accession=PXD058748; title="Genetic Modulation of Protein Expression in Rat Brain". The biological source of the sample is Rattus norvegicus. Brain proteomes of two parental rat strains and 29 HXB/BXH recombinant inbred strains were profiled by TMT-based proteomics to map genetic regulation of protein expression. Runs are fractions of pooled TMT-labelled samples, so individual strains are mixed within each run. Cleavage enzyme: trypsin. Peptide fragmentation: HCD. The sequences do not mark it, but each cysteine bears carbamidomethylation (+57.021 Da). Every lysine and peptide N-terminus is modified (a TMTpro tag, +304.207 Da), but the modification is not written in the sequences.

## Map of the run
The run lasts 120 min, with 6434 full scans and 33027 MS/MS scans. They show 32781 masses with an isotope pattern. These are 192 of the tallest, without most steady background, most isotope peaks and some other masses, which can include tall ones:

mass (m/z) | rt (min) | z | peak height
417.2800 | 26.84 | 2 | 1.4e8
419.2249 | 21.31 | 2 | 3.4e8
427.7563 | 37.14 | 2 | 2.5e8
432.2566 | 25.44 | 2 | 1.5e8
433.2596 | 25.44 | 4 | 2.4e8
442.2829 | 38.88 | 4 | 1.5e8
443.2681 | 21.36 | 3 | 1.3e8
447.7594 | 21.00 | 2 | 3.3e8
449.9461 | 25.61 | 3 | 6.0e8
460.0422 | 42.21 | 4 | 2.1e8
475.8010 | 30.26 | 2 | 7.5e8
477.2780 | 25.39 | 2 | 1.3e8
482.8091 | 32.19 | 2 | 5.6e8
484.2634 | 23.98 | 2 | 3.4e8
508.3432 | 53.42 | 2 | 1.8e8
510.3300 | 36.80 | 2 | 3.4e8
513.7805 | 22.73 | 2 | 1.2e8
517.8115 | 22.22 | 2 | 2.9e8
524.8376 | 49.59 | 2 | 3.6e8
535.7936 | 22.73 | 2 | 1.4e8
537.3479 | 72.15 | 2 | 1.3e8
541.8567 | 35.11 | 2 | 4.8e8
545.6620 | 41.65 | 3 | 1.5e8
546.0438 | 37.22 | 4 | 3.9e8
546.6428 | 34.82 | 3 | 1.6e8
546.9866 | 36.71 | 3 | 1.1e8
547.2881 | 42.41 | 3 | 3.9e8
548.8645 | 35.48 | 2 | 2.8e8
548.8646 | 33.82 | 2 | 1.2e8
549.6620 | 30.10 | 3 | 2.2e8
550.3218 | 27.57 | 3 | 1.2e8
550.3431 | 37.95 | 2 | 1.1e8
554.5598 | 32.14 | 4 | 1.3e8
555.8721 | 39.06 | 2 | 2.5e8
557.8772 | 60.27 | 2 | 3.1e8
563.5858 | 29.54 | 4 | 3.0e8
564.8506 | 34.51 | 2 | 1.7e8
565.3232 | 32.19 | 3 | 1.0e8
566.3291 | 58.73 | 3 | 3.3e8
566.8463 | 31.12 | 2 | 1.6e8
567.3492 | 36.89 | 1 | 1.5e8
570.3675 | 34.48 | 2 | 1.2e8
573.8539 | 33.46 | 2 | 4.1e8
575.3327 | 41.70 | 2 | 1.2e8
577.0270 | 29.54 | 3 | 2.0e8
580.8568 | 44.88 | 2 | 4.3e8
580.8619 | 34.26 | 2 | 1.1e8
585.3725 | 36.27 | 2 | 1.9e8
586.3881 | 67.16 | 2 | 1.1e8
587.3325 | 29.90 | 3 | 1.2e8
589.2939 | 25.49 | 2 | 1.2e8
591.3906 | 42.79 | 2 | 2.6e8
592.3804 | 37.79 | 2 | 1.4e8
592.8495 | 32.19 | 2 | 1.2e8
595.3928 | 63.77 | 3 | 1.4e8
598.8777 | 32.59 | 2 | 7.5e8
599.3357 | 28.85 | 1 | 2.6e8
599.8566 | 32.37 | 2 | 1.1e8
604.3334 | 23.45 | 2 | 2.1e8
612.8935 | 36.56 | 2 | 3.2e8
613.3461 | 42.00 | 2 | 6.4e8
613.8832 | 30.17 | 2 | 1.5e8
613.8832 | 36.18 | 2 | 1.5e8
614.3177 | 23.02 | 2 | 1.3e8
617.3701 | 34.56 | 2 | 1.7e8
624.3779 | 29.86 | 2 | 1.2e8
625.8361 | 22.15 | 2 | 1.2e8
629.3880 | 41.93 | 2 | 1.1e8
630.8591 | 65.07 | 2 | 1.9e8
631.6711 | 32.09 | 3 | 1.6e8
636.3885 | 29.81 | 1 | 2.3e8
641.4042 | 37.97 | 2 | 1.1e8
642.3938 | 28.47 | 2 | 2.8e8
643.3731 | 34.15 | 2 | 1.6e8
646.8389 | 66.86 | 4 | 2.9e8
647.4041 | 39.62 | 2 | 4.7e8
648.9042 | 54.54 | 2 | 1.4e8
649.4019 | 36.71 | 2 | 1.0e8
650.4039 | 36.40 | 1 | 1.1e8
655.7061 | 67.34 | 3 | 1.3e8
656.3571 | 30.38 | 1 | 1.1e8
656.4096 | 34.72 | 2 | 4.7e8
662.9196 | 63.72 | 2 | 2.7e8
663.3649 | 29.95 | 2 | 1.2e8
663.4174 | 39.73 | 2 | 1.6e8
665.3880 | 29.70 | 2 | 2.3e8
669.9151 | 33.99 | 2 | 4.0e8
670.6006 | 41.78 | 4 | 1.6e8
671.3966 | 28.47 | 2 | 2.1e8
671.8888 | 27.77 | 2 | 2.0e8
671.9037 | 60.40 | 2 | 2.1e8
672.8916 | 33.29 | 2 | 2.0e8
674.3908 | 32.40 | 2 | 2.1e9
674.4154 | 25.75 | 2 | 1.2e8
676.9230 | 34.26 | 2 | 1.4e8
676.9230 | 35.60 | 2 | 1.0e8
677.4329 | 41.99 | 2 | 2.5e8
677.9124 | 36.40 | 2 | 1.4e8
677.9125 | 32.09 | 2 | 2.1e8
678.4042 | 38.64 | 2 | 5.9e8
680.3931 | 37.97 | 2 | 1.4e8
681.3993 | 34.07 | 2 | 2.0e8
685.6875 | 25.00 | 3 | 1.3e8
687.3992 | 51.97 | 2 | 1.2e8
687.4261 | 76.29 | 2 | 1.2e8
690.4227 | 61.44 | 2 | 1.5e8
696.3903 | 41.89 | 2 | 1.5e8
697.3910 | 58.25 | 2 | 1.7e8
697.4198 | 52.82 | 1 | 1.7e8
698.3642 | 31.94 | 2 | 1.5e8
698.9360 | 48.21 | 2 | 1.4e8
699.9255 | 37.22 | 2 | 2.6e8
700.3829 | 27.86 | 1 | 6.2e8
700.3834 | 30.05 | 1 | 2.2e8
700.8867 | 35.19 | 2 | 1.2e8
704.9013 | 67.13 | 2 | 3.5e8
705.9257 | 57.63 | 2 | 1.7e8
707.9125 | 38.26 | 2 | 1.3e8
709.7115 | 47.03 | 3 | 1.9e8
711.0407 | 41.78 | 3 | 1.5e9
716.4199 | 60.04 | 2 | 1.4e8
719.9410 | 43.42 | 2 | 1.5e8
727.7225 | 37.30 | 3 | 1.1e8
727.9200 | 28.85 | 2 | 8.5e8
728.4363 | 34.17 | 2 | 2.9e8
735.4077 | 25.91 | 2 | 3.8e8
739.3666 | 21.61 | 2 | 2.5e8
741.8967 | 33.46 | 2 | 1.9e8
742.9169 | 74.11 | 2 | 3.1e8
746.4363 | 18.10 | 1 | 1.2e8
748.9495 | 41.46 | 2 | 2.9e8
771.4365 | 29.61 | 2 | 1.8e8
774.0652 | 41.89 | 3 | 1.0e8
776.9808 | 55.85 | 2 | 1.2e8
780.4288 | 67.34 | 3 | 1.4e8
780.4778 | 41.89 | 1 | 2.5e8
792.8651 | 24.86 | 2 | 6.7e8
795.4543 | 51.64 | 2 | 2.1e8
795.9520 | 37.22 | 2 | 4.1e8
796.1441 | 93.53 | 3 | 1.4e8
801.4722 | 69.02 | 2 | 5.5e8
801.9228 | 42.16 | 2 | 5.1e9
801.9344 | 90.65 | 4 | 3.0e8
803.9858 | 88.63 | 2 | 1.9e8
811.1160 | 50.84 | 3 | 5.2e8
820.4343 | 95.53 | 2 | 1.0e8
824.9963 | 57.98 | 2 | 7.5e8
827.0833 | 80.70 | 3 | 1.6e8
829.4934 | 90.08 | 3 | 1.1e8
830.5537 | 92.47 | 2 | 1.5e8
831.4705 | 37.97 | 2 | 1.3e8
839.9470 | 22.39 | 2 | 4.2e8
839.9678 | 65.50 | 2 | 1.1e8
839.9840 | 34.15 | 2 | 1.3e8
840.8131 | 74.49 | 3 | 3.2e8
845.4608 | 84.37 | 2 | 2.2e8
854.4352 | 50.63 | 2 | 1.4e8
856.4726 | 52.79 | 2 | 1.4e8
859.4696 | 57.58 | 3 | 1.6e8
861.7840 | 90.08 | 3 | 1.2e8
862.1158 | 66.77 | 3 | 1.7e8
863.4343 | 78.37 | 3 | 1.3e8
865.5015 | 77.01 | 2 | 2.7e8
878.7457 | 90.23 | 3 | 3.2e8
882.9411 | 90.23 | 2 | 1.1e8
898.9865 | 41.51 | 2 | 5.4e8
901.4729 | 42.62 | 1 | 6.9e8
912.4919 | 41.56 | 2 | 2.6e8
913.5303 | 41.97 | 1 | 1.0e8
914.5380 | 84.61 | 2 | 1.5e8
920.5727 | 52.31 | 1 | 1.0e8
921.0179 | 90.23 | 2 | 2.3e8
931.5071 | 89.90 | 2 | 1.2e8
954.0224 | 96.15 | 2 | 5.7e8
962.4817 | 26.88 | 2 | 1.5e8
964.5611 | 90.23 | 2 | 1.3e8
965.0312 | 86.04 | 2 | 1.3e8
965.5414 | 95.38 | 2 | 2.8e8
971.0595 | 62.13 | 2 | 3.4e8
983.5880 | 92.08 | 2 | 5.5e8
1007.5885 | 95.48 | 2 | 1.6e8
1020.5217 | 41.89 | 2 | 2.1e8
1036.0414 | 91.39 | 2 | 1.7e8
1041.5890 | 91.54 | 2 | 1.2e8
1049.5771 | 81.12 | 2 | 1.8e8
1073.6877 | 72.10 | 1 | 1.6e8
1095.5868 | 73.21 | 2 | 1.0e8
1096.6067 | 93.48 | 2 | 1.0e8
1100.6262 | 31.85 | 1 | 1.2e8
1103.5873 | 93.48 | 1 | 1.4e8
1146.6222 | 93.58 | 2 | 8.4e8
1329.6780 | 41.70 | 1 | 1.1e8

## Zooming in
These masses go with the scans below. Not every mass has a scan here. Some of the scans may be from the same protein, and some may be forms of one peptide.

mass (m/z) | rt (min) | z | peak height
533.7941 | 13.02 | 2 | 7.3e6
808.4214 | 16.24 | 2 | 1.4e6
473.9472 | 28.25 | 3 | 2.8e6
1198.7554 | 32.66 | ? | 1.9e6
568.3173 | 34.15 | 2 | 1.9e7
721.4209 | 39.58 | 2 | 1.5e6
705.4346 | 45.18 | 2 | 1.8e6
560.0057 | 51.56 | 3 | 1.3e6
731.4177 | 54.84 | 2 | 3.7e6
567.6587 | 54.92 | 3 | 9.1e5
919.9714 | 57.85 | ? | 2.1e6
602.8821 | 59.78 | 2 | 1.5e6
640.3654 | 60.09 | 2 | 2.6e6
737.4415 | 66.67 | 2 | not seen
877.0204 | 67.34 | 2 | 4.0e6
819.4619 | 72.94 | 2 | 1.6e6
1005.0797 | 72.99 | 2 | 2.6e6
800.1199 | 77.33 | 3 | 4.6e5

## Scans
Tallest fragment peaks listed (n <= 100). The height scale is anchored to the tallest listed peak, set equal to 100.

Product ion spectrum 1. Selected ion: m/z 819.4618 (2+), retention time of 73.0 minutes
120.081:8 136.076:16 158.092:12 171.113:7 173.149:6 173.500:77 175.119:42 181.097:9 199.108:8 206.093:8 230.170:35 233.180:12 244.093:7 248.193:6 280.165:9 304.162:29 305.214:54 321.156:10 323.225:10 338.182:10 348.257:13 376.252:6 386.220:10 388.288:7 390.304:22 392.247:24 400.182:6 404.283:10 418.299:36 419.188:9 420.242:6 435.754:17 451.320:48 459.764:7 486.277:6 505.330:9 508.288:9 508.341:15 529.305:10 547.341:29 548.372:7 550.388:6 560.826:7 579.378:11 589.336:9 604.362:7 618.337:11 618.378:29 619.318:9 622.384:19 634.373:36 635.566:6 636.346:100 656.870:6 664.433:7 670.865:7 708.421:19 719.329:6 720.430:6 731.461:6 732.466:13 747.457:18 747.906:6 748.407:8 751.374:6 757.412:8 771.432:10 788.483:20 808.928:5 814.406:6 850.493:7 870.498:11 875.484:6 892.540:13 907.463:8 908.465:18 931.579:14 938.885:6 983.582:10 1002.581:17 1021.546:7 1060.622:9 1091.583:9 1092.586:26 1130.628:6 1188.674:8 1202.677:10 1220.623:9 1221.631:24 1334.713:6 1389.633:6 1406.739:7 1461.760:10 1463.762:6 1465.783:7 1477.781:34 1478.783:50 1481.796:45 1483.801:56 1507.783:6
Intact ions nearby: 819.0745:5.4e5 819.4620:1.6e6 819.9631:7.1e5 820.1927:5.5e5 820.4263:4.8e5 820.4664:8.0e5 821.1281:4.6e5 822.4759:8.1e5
Likeliest peptide: LEALGVDQAVYR
Confidence in the match: very high
What each peak is:
136.08	imm Y
158.09	y1-NH3
175.12	y1
305.21	cleaved tag
321.16	y2-NH3
338.18	y2
390.30	a1
400.18	internal GVDQ
418.30	b1
508.29	y4
547.34	b2
618.38	b3
619.32	y5-NH3
636.35	y5
731.46	b4
751.37	y6
788.48	b5
907.46	y8
1002.58	b7
1091.58	y10
1130.63	b8
1220.62	y11
Further peaks fit a co-eluting peptide: SLEIAIEQK [z=2] - y1 451.32, b2 505.33, y2 579.38, b3 634.37, y3 708.42, b4 747.46, y5 892.54, b6 931.58, b7 1060.62, b8 1188.67

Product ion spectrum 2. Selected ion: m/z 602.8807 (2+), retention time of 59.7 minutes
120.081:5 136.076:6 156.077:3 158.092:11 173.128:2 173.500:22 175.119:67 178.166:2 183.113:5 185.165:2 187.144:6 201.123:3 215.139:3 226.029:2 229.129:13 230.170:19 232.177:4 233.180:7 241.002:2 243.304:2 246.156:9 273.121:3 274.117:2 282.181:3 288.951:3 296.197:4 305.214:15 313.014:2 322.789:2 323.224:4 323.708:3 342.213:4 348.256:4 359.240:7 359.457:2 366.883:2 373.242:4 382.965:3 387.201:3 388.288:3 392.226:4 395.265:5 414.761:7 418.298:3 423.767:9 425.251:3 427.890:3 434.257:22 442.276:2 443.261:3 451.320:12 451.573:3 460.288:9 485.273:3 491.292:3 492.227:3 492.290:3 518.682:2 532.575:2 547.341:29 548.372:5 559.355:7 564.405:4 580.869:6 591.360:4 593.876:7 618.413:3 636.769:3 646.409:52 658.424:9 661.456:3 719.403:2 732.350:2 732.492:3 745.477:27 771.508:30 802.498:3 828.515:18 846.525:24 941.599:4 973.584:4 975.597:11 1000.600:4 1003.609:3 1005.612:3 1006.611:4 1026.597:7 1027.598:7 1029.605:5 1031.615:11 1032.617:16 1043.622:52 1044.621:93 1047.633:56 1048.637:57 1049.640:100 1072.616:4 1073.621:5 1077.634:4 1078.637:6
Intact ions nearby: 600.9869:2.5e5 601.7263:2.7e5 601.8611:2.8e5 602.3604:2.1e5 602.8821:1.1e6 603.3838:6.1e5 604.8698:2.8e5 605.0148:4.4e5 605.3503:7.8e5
Likeliest peptide: ELVVTIAR
Confidence in the match: very high
What each peak is:
158.09	y1-NH3
175.12	y1
229.13	y2-NH3
246.16	y2
305.21	cleaved tag
342.21	y3-NH3
359.24	y3
434.26	b1
442.28	y4-H2O
443.26	y4-NH3
460.29	y4
547.34	b2
559.36	y5
593.88	precursor-H2O^2
618.41	a3
646.41	b3
658.42	y6
745.48	b4
771.51	y7
828.52	b5-H2O
846.53	b5
941.60	b6-H2O

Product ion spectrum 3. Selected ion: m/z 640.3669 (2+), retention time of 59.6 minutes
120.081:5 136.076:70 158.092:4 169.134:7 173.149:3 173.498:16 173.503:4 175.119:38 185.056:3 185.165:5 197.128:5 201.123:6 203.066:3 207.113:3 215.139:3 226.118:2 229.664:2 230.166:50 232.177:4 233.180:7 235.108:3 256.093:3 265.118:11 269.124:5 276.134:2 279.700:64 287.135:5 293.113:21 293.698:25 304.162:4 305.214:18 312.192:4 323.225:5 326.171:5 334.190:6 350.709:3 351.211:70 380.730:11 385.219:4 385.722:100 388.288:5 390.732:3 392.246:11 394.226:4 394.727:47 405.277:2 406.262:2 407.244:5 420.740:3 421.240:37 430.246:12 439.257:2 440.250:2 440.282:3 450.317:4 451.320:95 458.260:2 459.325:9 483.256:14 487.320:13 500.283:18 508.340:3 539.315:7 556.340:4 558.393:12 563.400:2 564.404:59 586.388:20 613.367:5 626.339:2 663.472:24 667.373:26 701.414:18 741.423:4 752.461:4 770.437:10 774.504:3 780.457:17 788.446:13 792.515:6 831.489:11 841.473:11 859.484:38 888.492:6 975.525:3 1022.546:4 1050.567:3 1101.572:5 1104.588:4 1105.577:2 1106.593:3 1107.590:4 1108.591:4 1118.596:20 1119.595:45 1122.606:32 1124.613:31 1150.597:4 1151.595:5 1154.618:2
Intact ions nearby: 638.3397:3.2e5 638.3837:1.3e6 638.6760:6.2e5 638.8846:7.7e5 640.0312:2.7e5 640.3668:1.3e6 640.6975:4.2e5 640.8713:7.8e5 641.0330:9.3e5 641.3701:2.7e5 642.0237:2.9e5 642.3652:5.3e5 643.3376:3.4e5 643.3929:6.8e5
Likeliest peptide: SFQLPVER
Confidence in the match: high
What each peak is:
120.08	imm F
158.09	y1-NH3
175.12	y1
287.14	y2-NH3
304.16	y2
305.21	cleaved tag
385.22	y3-H2O
392.25	b1
483.26	y4-NH3
500.28	y4
539.32	b2
613.37	y5
667.37	b3
741.42	y6
752.46	a4
780.46	b4
888.49	y7

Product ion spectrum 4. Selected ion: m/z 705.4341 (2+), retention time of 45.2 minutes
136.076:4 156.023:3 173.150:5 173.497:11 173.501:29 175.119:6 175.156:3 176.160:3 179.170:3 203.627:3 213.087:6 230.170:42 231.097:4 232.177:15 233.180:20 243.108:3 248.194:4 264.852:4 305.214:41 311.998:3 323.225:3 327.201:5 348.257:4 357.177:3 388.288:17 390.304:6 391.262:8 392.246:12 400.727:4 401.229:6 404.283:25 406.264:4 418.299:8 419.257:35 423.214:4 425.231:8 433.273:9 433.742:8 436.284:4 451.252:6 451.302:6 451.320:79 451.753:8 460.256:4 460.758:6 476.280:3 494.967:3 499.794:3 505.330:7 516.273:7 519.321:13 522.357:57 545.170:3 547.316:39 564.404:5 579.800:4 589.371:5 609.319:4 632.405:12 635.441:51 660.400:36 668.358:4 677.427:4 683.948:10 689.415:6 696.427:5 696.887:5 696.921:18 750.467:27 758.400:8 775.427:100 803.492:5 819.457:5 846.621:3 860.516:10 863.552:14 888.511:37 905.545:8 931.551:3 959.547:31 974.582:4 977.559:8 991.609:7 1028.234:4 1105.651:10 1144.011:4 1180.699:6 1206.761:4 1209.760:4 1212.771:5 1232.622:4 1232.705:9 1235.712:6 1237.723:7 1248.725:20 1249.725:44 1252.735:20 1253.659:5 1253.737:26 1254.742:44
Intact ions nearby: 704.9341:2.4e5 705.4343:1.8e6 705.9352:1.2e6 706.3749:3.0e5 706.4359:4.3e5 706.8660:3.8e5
Likeliest peptide: NQLDIAK
Confidence in the match: very high
What each peak is:
305.21	cleaved tag
357.18	internal QLD
391.26	a1
419.26	b1
451.32	y1
505.33	y2-NH3
519.32	a2
522.36	y2
547.32	b2
632.41	a3
635.44	y3
660.40	b3
696.43	precursor-H2O^2
696.92	precursor-NH3^2
750.47	y4
758.40	b4-NH3
775.43	b4
860.52	a5
863.55	y5
888.51	b5
931.55	a6
959.55	b6
974.58	y6-NH3
991.61	y6

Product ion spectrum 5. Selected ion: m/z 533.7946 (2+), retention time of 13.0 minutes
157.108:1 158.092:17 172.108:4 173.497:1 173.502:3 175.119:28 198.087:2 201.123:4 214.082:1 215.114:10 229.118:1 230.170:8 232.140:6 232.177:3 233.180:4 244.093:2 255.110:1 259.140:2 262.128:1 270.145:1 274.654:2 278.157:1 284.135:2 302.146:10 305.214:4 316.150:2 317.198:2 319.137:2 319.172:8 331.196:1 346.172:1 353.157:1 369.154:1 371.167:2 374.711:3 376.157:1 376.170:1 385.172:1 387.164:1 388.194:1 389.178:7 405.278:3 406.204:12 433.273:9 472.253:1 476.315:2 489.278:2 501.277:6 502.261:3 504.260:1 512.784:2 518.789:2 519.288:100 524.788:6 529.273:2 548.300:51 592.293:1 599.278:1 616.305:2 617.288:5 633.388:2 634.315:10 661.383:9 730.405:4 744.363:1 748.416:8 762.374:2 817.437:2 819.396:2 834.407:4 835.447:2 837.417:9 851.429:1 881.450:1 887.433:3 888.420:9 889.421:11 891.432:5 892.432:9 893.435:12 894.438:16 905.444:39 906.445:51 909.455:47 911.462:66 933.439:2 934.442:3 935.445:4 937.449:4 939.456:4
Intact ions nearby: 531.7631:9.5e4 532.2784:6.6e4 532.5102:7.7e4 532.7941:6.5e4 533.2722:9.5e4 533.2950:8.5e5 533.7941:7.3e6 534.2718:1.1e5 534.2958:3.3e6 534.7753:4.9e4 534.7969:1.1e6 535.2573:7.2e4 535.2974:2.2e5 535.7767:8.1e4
Likeliest peptide: QDISSGR
Confidence in the match: very high
What each peak is:
157.11	y1-H2O
158.09	y1-NH3
175.12	y1
201.12	internal IS
215.11	y2-NH3
229.12	internal DI
232.14	y2
302.15	y3-NH3
305.21	cleaved tag
316.15	internal DIS
319.17	y3
388.19	y4-H2O
389.18	y4-NH3
405.28	a1
406.20	y4
433.27	b1
501.28	y5-H2O
502.26	y5-NH3
519.29	y5
524.79	precursor-H2O^2
548.30	b2
616.31	y6-H2O
617.29	y6-NH3
633.39	a3
634.32	y6
661.38	b3
730.41	b4-H2O
748.42	b4
817.44	b5-H2O
835.45	b5

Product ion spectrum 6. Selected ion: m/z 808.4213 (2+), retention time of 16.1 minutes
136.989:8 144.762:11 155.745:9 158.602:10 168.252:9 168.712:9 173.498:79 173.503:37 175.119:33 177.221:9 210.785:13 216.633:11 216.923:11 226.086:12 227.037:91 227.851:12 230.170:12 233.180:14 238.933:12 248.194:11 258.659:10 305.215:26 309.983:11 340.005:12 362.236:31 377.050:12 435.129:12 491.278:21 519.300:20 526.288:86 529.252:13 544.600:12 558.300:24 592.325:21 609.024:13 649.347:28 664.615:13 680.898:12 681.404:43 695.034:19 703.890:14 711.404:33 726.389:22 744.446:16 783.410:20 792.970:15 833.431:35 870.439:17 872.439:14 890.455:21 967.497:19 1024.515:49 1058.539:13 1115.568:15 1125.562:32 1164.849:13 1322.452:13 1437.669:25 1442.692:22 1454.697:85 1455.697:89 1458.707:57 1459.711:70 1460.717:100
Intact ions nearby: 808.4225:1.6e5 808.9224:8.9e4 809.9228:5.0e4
Likeliest peptide: GETGPSGPAGPTGAR
Confidence in the match: very high
What each peak is:
175.12	y1
305.22	cleaved tag
362.24	b1
491.28	b2
558.30	y6
592.33	b3
649.35	b4
726.39	y8
783.41	y9
833.43	b6
870.44	y10
872.44	b7-H2O
890.46	b7
967.50	y11
1024.52	y12
1058.54	b9
1115.57	b10
1125.56	y13

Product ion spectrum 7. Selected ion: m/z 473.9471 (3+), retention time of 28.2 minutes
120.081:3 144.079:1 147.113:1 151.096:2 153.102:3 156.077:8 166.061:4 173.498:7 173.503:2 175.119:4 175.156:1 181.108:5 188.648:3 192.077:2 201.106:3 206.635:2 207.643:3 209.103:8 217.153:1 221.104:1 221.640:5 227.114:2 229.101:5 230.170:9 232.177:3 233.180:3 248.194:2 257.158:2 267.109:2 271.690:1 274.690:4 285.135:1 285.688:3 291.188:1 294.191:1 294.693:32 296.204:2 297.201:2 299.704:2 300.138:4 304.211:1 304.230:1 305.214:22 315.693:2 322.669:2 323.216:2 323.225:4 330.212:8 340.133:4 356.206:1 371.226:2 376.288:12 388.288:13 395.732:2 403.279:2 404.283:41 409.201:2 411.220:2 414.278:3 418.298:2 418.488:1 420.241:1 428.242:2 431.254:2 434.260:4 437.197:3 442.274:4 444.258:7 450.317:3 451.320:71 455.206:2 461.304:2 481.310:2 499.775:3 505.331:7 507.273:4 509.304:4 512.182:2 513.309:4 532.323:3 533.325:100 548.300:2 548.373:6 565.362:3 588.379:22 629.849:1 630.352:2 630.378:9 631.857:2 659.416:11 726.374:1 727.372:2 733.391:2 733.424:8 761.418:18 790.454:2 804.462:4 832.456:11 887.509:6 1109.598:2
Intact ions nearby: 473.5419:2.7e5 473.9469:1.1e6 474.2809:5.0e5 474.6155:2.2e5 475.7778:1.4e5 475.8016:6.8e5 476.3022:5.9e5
Likeliest peptide: VEPMAHK
Confidence in the match: very high
What each peak is:
181.11	internal AH-CO
201.11	internal PM-CO
209.10	internal AH
229.10	internal PM
294.69	y2^2
300.14	internal PMA
305.21	cleaved tag
330.21	y3^2
376.29	a1
395.73	y4^2
404.28	b1
437.20	internal PMAH
444.26	y5^2
451.32	y1
499.78	y6-H2O^2
505.33	a2
533.33	b2
588.38	y2
630.38	b3
659.42	y3
733.42	a4
761.42	b4
790.45	y4
804.46	a5
832.46	b5
887.51	y5

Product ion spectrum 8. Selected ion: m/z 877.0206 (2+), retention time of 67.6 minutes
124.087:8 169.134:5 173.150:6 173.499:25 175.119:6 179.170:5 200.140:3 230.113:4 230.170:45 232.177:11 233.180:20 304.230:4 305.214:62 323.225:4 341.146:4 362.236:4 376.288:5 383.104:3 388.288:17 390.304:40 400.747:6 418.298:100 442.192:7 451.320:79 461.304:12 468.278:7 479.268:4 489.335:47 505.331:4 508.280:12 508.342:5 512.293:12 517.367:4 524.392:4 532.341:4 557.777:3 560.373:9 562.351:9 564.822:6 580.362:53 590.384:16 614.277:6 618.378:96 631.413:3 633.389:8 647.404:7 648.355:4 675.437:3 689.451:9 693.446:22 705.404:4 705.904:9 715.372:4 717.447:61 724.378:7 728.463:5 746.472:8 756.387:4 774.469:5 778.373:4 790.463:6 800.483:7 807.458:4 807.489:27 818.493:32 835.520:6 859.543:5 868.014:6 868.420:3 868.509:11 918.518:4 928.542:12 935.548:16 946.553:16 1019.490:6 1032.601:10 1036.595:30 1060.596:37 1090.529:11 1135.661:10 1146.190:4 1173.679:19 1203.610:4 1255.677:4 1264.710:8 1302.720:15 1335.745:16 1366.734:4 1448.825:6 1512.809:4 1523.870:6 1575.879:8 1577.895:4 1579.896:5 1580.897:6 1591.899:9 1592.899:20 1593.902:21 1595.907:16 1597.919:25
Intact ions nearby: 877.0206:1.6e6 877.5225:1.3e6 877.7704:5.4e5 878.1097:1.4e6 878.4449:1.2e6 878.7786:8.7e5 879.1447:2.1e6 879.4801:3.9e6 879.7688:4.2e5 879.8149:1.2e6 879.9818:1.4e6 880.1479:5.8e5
Likeliest peptide: LAEVTQNIEK
Confidence in the match: very high
What each peak is:
230.11	internal TQ
305.21	cleaved tag
390.30	a1
418.30	b1
451.32	y1
468.28	y5^2
489.34	b2
562.35	y2-H2O
580.36	y2
590.38	a3
618.38	b3
675.44	y3-H2O
689.45	a4
693.45	y3
717.45	b4
790.46	y4-NH3
800.48	b5-H2O
807.49	y4
818.49	b5
868.01	precursor-H2O^2
868.51	precursor-NH3^2
918.52	y5-NH3
928.54	b6-H2O
935.55	y5
946.55	b6
1032.60	a7
1036.60	y6
1060.60	b7
1135.66	y7
1173.68	b8
1264.71	y8
1302.72	b9
1335.75	y9

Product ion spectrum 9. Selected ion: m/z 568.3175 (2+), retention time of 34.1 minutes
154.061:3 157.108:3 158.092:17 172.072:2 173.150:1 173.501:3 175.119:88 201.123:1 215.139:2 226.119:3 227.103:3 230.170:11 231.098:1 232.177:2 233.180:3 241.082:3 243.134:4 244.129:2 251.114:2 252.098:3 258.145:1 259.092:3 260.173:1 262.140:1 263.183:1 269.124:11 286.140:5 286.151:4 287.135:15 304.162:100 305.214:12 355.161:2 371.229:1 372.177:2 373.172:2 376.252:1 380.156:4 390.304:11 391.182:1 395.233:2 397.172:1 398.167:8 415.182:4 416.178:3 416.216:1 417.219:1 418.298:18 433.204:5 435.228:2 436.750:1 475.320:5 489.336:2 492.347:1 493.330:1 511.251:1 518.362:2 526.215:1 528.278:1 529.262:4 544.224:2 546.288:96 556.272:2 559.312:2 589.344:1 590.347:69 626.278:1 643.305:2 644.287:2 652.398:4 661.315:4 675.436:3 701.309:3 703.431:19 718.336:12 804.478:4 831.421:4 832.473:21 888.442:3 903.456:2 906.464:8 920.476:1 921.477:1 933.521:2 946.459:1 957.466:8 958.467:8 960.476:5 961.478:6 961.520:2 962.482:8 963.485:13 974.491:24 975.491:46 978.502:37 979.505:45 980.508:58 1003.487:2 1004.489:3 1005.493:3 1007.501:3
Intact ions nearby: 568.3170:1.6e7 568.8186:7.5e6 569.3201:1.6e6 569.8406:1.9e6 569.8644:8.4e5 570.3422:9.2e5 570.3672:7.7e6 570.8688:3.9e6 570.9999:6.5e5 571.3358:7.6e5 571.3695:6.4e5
Likeliest peptide: IGDIEER
Confidence in the match: high
What each peak is:
157.11	y1-H2O
158.09	y1-NH3
175.12	y1
215.14	internal IE-CO
231.10	internal EE-CO
241.08	internal EE-H2O
243.13	internal IE
259.09	internal EE
286.14	internal GDI
286.15	y2-H2O
287.14	y2-NH3
304.16	y2
305.21	cleaved tag
372.18	internal IEE
390.30	a1
415.18	internal GDIE
416.18	y3-NH3
418.30	b1
433.20	y3
475.32	b2
528.28	y4-H2O
529.26	y4-NH3
546.29	y4
559.31	precursor-H2O^2
590.35	b3
643.31	y5-H2O
644.29	y5-NH3
661.32	y5
675.44	a4
701.31	y6-NH3
703.43	b4
718.34	y6
804.48	a5
832.47	b5
933.52	a6
961.52	b6

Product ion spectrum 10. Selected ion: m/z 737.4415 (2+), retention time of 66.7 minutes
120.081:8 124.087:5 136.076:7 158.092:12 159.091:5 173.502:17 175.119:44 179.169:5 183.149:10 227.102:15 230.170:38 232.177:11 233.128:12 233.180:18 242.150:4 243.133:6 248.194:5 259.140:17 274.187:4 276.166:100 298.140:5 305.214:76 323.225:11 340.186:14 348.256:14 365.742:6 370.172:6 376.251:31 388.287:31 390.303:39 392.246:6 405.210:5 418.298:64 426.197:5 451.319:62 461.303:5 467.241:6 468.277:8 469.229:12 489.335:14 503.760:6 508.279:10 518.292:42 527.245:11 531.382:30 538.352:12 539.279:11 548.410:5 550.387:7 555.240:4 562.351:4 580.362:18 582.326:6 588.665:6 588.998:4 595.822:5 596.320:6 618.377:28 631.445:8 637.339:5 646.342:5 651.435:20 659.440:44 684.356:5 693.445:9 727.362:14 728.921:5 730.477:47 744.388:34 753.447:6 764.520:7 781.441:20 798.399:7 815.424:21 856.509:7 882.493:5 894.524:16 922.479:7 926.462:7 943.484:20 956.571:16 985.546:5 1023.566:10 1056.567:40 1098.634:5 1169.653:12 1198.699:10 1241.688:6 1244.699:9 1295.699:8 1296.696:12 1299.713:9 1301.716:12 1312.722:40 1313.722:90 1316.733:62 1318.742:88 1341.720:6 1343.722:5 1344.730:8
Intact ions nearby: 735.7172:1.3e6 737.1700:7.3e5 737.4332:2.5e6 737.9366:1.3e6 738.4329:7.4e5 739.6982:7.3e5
Likeliest peptide: ALEYIEK
Confidence in the match: high
What each peak is:
136.08	imm Y
305.21	cleaved tag
348.26	a1
376.25	b1
451.32	y1
489.34	b2
562.35	y2-H2O
580.36	y2
618.38	b3
693.45	y3
753.45	a4
781.44	b4
856.51	y4
894.52	b5
985.55	y5
1023.57	b6
1098.63	y6
Further peaks fit a co-eluting peptide: LLQAPELETR [z=2] - y1 175.12, y2 276.17, y3 405.21, y4 518.29, b2 531.38, b3 659.44, b4 730.48, y6 744.39, y7 815.42, y8 943.48, b6 956.57, y9 1056.57, b8 1198.70

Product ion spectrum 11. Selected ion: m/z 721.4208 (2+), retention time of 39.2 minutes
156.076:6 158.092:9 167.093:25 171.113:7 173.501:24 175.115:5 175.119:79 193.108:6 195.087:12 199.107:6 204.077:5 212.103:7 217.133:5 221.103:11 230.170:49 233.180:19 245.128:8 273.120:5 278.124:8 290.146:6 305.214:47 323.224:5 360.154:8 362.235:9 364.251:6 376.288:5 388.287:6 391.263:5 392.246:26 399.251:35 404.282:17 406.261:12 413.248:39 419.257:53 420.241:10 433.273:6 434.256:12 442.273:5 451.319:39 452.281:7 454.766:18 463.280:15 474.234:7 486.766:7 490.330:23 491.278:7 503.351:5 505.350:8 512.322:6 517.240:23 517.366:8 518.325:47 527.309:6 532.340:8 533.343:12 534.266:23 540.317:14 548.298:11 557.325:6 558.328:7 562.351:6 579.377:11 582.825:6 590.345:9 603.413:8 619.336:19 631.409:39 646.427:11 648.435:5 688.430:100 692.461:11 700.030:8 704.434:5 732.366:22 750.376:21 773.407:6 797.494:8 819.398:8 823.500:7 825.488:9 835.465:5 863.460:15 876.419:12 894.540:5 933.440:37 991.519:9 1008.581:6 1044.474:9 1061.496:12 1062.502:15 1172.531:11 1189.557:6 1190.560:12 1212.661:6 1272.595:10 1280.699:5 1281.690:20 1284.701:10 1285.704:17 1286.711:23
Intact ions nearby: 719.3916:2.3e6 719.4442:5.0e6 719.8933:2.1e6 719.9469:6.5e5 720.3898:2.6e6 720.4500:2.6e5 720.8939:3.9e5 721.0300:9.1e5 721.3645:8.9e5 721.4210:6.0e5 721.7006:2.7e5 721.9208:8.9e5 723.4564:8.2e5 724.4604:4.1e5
Likeliest peptide: ENAMLQK
Confidence in the match: high
What each peak is:
305.21	cleaved tag
406.26	a1
434.26	b1
451.32	y1
548.30	b2
562.35	y2-NH3
579.38	y2
619.34	b3
692.46	y3
732.37	b4-H2O
750.38	b4
823.50	y4
835.47	a5
863.46	b5
894.54	y5
991.52	b6
1008.58	y6

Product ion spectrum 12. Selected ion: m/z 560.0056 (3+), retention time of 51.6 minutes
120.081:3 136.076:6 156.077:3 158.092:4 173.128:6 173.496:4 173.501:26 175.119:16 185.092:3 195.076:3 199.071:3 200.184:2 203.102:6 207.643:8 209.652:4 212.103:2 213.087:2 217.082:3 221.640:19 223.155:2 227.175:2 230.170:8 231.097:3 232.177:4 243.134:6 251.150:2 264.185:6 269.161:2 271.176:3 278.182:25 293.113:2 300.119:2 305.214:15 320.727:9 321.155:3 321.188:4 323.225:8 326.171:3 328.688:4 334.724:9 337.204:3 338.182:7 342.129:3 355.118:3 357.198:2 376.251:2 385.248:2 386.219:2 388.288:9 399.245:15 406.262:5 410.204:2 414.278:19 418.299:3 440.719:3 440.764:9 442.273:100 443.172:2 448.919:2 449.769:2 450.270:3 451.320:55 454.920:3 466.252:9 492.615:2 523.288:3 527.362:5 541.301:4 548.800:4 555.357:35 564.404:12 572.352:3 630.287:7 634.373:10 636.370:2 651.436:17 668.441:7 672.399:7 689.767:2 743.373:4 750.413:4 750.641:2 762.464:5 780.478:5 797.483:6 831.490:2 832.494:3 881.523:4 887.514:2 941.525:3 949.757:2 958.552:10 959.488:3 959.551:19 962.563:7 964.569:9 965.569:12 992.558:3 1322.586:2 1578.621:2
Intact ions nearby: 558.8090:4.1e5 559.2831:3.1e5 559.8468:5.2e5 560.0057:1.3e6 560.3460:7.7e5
Likeliest peptide: HILETESLK
Confidence in the match: very high
What each peak is:
199.07	internal ES-H2O
203.10	internal ET-CO
213.09	internal ET-H2O
217.08	internal ES
221.64	b1^2
227.18	internal IL
231.10	internal ET
243.13	internal LE
278.18	b2^2
305.21	cleaved tag
334.72	b3^2
399.25	b4^2
414.28	a1
440.76	b5-H2O^2
442.27	b1
449.77	b5^2
450.27	b5^2 iso1
451.32	y1
527.36	a2
548.80	b7-H2O^2
555.36	b2
564.40	y2
651.44	y3
668.44	b3
762.46	y4-H2O
780.48	y4
797.48	b4
881.52	y5
992.56	y6-H2O

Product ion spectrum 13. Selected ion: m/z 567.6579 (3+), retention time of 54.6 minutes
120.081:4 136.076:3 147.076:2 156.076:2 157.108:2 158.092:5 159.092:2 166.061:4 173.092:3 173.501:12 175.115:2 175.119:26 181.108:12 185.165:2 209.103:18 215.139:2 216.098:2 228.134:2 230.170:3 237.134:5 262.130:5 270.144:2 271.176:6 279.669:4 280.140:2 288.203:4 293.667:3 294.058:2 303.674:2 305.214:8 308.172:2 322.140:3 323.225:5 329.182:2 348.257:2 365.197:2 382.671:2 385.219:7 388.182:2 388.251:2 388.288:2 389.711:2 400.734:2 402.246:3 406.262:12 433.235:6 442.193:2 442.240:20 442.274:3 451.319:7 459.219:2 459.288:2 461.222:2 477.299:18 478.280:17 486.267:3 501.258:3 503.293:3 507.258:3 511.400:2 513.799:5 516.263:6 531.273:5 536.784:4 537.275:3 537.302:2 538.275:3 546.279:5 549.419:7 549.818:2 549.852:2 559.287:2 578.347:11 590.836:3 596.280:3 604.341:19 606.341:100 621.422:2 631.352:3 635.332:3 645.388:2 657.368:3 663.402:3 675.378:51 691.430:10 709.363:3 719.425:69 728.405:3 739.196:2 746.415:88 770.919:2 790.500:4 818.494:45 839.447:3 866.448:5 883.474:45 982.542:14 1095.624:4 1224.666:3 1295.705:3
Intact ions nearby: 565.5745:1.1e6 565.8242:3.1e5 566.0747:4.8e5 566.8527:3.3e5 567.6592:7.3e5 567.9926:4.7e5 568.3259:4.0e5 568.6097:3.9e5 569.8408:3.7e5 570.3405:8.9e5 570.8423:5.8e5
Likeliest peptide: TAEIVHAATTNLR
Confidence in the match: very high
What each peak is:
157.11	y1-H2O
158.09	y1-NH3
173.09	internal AT
175.12	y1
181.11	internal HA-CO
209.10	internal HA
216.10	internal TN
228.13	internal NL
237.13	internal VH
271.18	y2-NH3
280.14	internal HAA
288.20	y2
293.67	y5-H2O^2
305.21	cleaved tag
308.17	internal VHA
329.18	internal TNL
365.20	y7-NH3^2
385.22	y3-NH3
388.18	internal ATTN
402.25	y3
406.26	b1
433.24	y8-H2O^2
442.24	y8^2
459.29	b2-H2O
477.30	b2
478.28	b6^2
486.27	y4-NH3
503.29	y4
513.80	b7^2
578.35	a3
590.84	b9-H2O^2
604.34	y5
606.34	b3
657.37	y6-H2O
675.38	y6
691.43	a4
719.43	b4
728.41	y7-H2O
746.42	y7
790.50	a5
818.49	b5
866.45	y8-NH3
883.47	y8
982.54	y9
1095.62	y10
1224.67	y11
1295.71	y12

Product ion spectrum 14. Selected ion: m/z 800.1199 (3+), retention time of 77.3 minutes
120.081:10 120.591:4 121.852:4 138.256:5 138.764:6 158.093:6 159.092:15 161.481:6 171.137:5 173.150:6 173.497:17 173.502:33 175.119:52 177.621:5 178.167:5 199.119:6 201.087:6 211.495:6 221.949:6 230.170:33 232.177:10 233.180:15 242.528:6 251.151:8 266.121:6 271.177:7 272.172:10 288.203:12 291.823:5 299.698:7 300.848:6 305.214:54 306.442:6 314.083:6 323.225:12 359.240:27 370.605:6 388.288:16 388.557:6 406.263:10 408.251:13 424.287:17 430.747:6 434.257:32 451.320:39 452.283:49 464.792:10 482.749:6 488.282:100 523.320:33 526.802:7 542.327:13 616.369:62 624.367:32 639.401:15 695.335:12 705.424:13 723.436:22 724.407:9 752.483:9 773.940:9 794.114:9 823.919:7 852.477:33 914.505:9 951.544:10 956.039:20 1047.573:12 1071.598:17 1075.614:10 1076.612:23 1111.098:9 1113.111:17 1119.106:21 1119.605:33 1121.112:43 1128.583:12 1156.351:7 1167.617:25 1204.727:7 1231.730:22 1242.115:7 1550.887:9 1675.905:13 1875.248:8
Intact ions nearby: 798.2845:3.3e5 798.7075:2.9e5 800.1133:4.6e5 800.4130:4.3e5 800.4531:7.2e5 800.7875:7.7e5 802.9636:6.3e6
Likeliest peptide: FATVEVTDKPVDEALR
Confidence in the match: very high
What each peak is:
120.08	imm F
158.09	y1-NH3
175.12	y1
201.09	internal EA
271.18	y2-NH3
288.20	y2
305.21	cleaved tag
359.24	y3
424.29	a1
452.28	b1
488.28	y4
523.32	b2
616.37	y8^2
624.37	b3
705.42	b4-H2O
723.44	b4
724.41	y10^2
773.94	y11^2
794.11	precursor-H2O^3
852.48	b5
951.54	b6
956.04	b12^2
1047.57	b14-NH3^2
1167.62	b8
1231.73	y8
1675.91	y12

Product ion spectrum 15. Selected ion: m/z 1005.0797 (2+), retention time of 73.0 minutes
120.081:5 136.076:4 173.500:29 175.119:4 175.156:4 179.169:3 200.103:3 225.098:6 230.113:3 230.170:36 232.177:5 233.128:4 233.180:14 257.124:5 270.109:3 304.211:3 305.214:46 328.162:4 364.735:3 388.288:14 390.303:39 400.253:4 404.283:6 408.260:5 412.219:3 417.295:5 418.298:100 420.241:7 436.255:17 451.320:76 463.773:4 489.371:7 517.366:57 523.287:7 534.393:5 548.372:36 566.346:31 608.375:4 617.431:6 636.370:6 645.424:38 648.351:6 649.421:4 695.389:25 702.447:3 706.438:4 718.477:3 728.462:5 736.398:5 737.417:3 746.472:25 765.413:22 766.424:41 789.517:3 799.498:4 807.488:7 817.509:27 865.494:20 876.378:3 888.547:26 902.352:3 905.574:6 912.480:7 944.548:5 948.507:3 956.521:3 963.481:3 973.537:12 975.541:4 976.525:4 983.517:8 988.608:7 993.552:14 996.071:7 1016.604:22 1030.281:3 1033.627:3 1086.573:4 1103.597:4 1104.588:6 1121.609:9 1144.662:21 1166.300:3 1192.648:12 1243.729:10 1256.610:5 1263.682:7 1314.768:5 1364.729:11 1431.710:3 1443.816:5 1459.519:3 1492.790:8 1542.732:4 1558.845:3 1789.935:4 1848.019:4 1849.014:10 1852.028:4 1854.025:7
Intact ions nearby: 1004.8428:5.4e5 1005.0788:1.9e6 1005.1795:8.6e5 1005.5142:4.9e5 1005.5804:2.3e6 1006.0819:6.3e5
Likeliest peptide: LVQTAAQQVAEDK
Confidence in the match: very high
What each peak is:
200.10	internal AQ
230.11	internal QT
257.12	internal QQ
305.21	cleaved tag
328.16	internal AQQ
390.30	a1
418.30	b1
451.32	y1
489.37	a2
517.37	b2
566.35	y2
617.43	a3
645.42	b3
695.39	y3
718.48	a4
728.46	b4-H2O
746.47	b4
766.42	y4
789.52	a5
799.50	b5-H2O
817.51	b5
865.49	y5
888.55	b6
975.54	y6-H2O
976.53	y6-NH3
988.61	a7
993.55	y6
996.07	precursor-H2O^2
1016.60	b7
1103.60	y7-H2O
1104.59	y7-NH3
1121.61	y7
1144.66	b8
1192.65	y8
1243.73	b9
1263.68	y9
1314.77	b10
1364.73	y10
1443.82	b11
1492.79	y11
1558.85	b12

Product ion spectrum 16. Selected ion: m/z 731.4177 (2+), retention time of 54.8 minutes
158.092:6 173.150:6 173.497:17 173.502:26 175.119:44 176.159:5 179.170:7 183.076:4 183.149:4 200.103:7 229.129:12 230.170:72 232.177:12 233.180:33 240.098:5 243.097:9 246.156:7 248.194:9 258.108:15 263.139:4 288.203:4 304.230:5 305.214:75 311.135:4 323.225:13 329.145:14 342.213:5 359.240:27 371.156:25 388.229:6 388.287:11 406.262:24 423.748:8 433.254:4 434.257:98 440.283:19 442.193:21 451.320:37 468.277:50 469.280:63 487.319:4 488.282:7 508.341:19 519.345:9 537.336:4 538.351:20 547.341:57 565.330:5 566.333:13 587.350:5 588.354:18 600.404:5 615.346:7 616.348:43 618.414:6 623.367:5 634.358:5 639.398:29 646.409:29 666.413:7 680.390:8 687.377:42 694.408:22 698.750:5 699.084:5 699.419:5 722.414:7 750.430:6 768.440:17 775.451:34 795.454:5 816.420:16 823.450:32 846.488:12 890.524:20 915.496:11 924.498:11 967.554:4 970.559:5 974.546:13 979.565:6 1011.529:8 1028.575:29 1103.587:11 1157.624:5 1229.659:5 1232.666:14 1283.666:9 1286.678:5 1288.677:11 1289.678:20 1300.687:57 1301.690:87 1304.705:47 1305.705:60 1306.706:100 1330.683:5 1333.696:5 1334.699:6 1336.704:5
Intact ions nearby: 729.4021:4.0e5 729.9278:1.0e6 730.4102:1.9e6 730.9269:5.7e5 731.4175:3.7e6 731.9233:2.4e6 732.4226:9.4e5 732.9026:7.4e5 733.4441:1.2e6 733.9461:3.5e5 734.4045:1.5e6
Likeliest peptide: ELVEAQELAR
Confidence in the match: very high
What each peak is:
158.09	y1-NH3
175.12	y1
229.13	y2-NH3
246.16	y2
305.21	cleaved tag
311.14	internal EAQ-H2O
329.15	internal EAQ
342.21	y3-NH3
359.24	y3
406.26	a1
434.26	b1
488.28	y4
519.35	a2
547.34	b2
618.41	a3
646.41	b3
687.38	y6
722.41	precursor-H2O^2
775.45	b4
816.42	y7
846.49	b5
915.50	y8
974.55	b6
1028.58	y9
1103.59	b7

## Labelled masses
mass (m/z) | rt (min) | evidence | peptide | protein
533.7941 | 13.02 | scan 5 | QDISSGR | Epb41l2
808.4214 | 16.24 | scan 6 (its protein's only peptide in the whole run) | GETGPSGPAGPTGAR | Col1a1 (rests on one peptide)
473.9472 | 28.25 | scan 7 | VEPMAHK | Epb41l2
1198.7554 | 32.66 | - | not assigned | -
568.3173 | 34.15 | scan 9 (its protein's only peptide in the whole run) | IGDIEER | Rph3a (rests on one peptide)
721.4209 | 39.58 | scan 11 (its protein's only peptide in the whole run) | ENAMLQK | Kif21b (rests on one peptide)
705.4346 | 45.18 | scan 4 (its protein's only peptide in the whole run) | NQLDIAK | Abca2 (rests on one peptide)
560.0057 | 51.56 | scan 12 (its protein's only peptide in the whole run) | HILETESLK | Akap9 (rests on one peptide)
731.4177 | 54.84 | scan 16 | ELVEAQELAR | Slmap
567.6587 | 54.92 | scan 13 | TAEIVHAATTNLR | Birc6
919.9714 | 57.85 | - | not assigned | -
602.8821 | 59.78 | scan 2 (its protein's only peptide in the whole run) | ELVVTIAR | Pih1d1 (rests on one peptide)
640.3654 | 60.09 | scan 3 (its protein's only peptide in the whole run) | SFQLPVER | Nid1 (rests on one peptide)
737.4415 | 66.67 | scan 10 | ALEYIEK | Scg2
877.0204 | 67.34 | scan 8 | LAEVTQNIEK | Fnbp1
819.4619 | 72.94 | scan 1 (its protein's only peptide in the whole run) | LEALGVDQAVYR | Ccdc43 (rests on one peptide)
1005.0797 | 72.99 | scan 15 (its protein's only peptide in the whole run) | LVQTAAQQVAEDK | Hikeshi (rests on one peptide)
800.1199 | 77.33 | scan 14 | FATVEVTDKPVDEALR | Hebp1

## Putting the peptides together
- Scans 5 and 7: 2 peptides of Erythrocyte membrane protein band 4.1-like 2 (Epb41l2, A0A0G2K162). These scans cover residues 314-320 and 770-776 of its 1048 residues.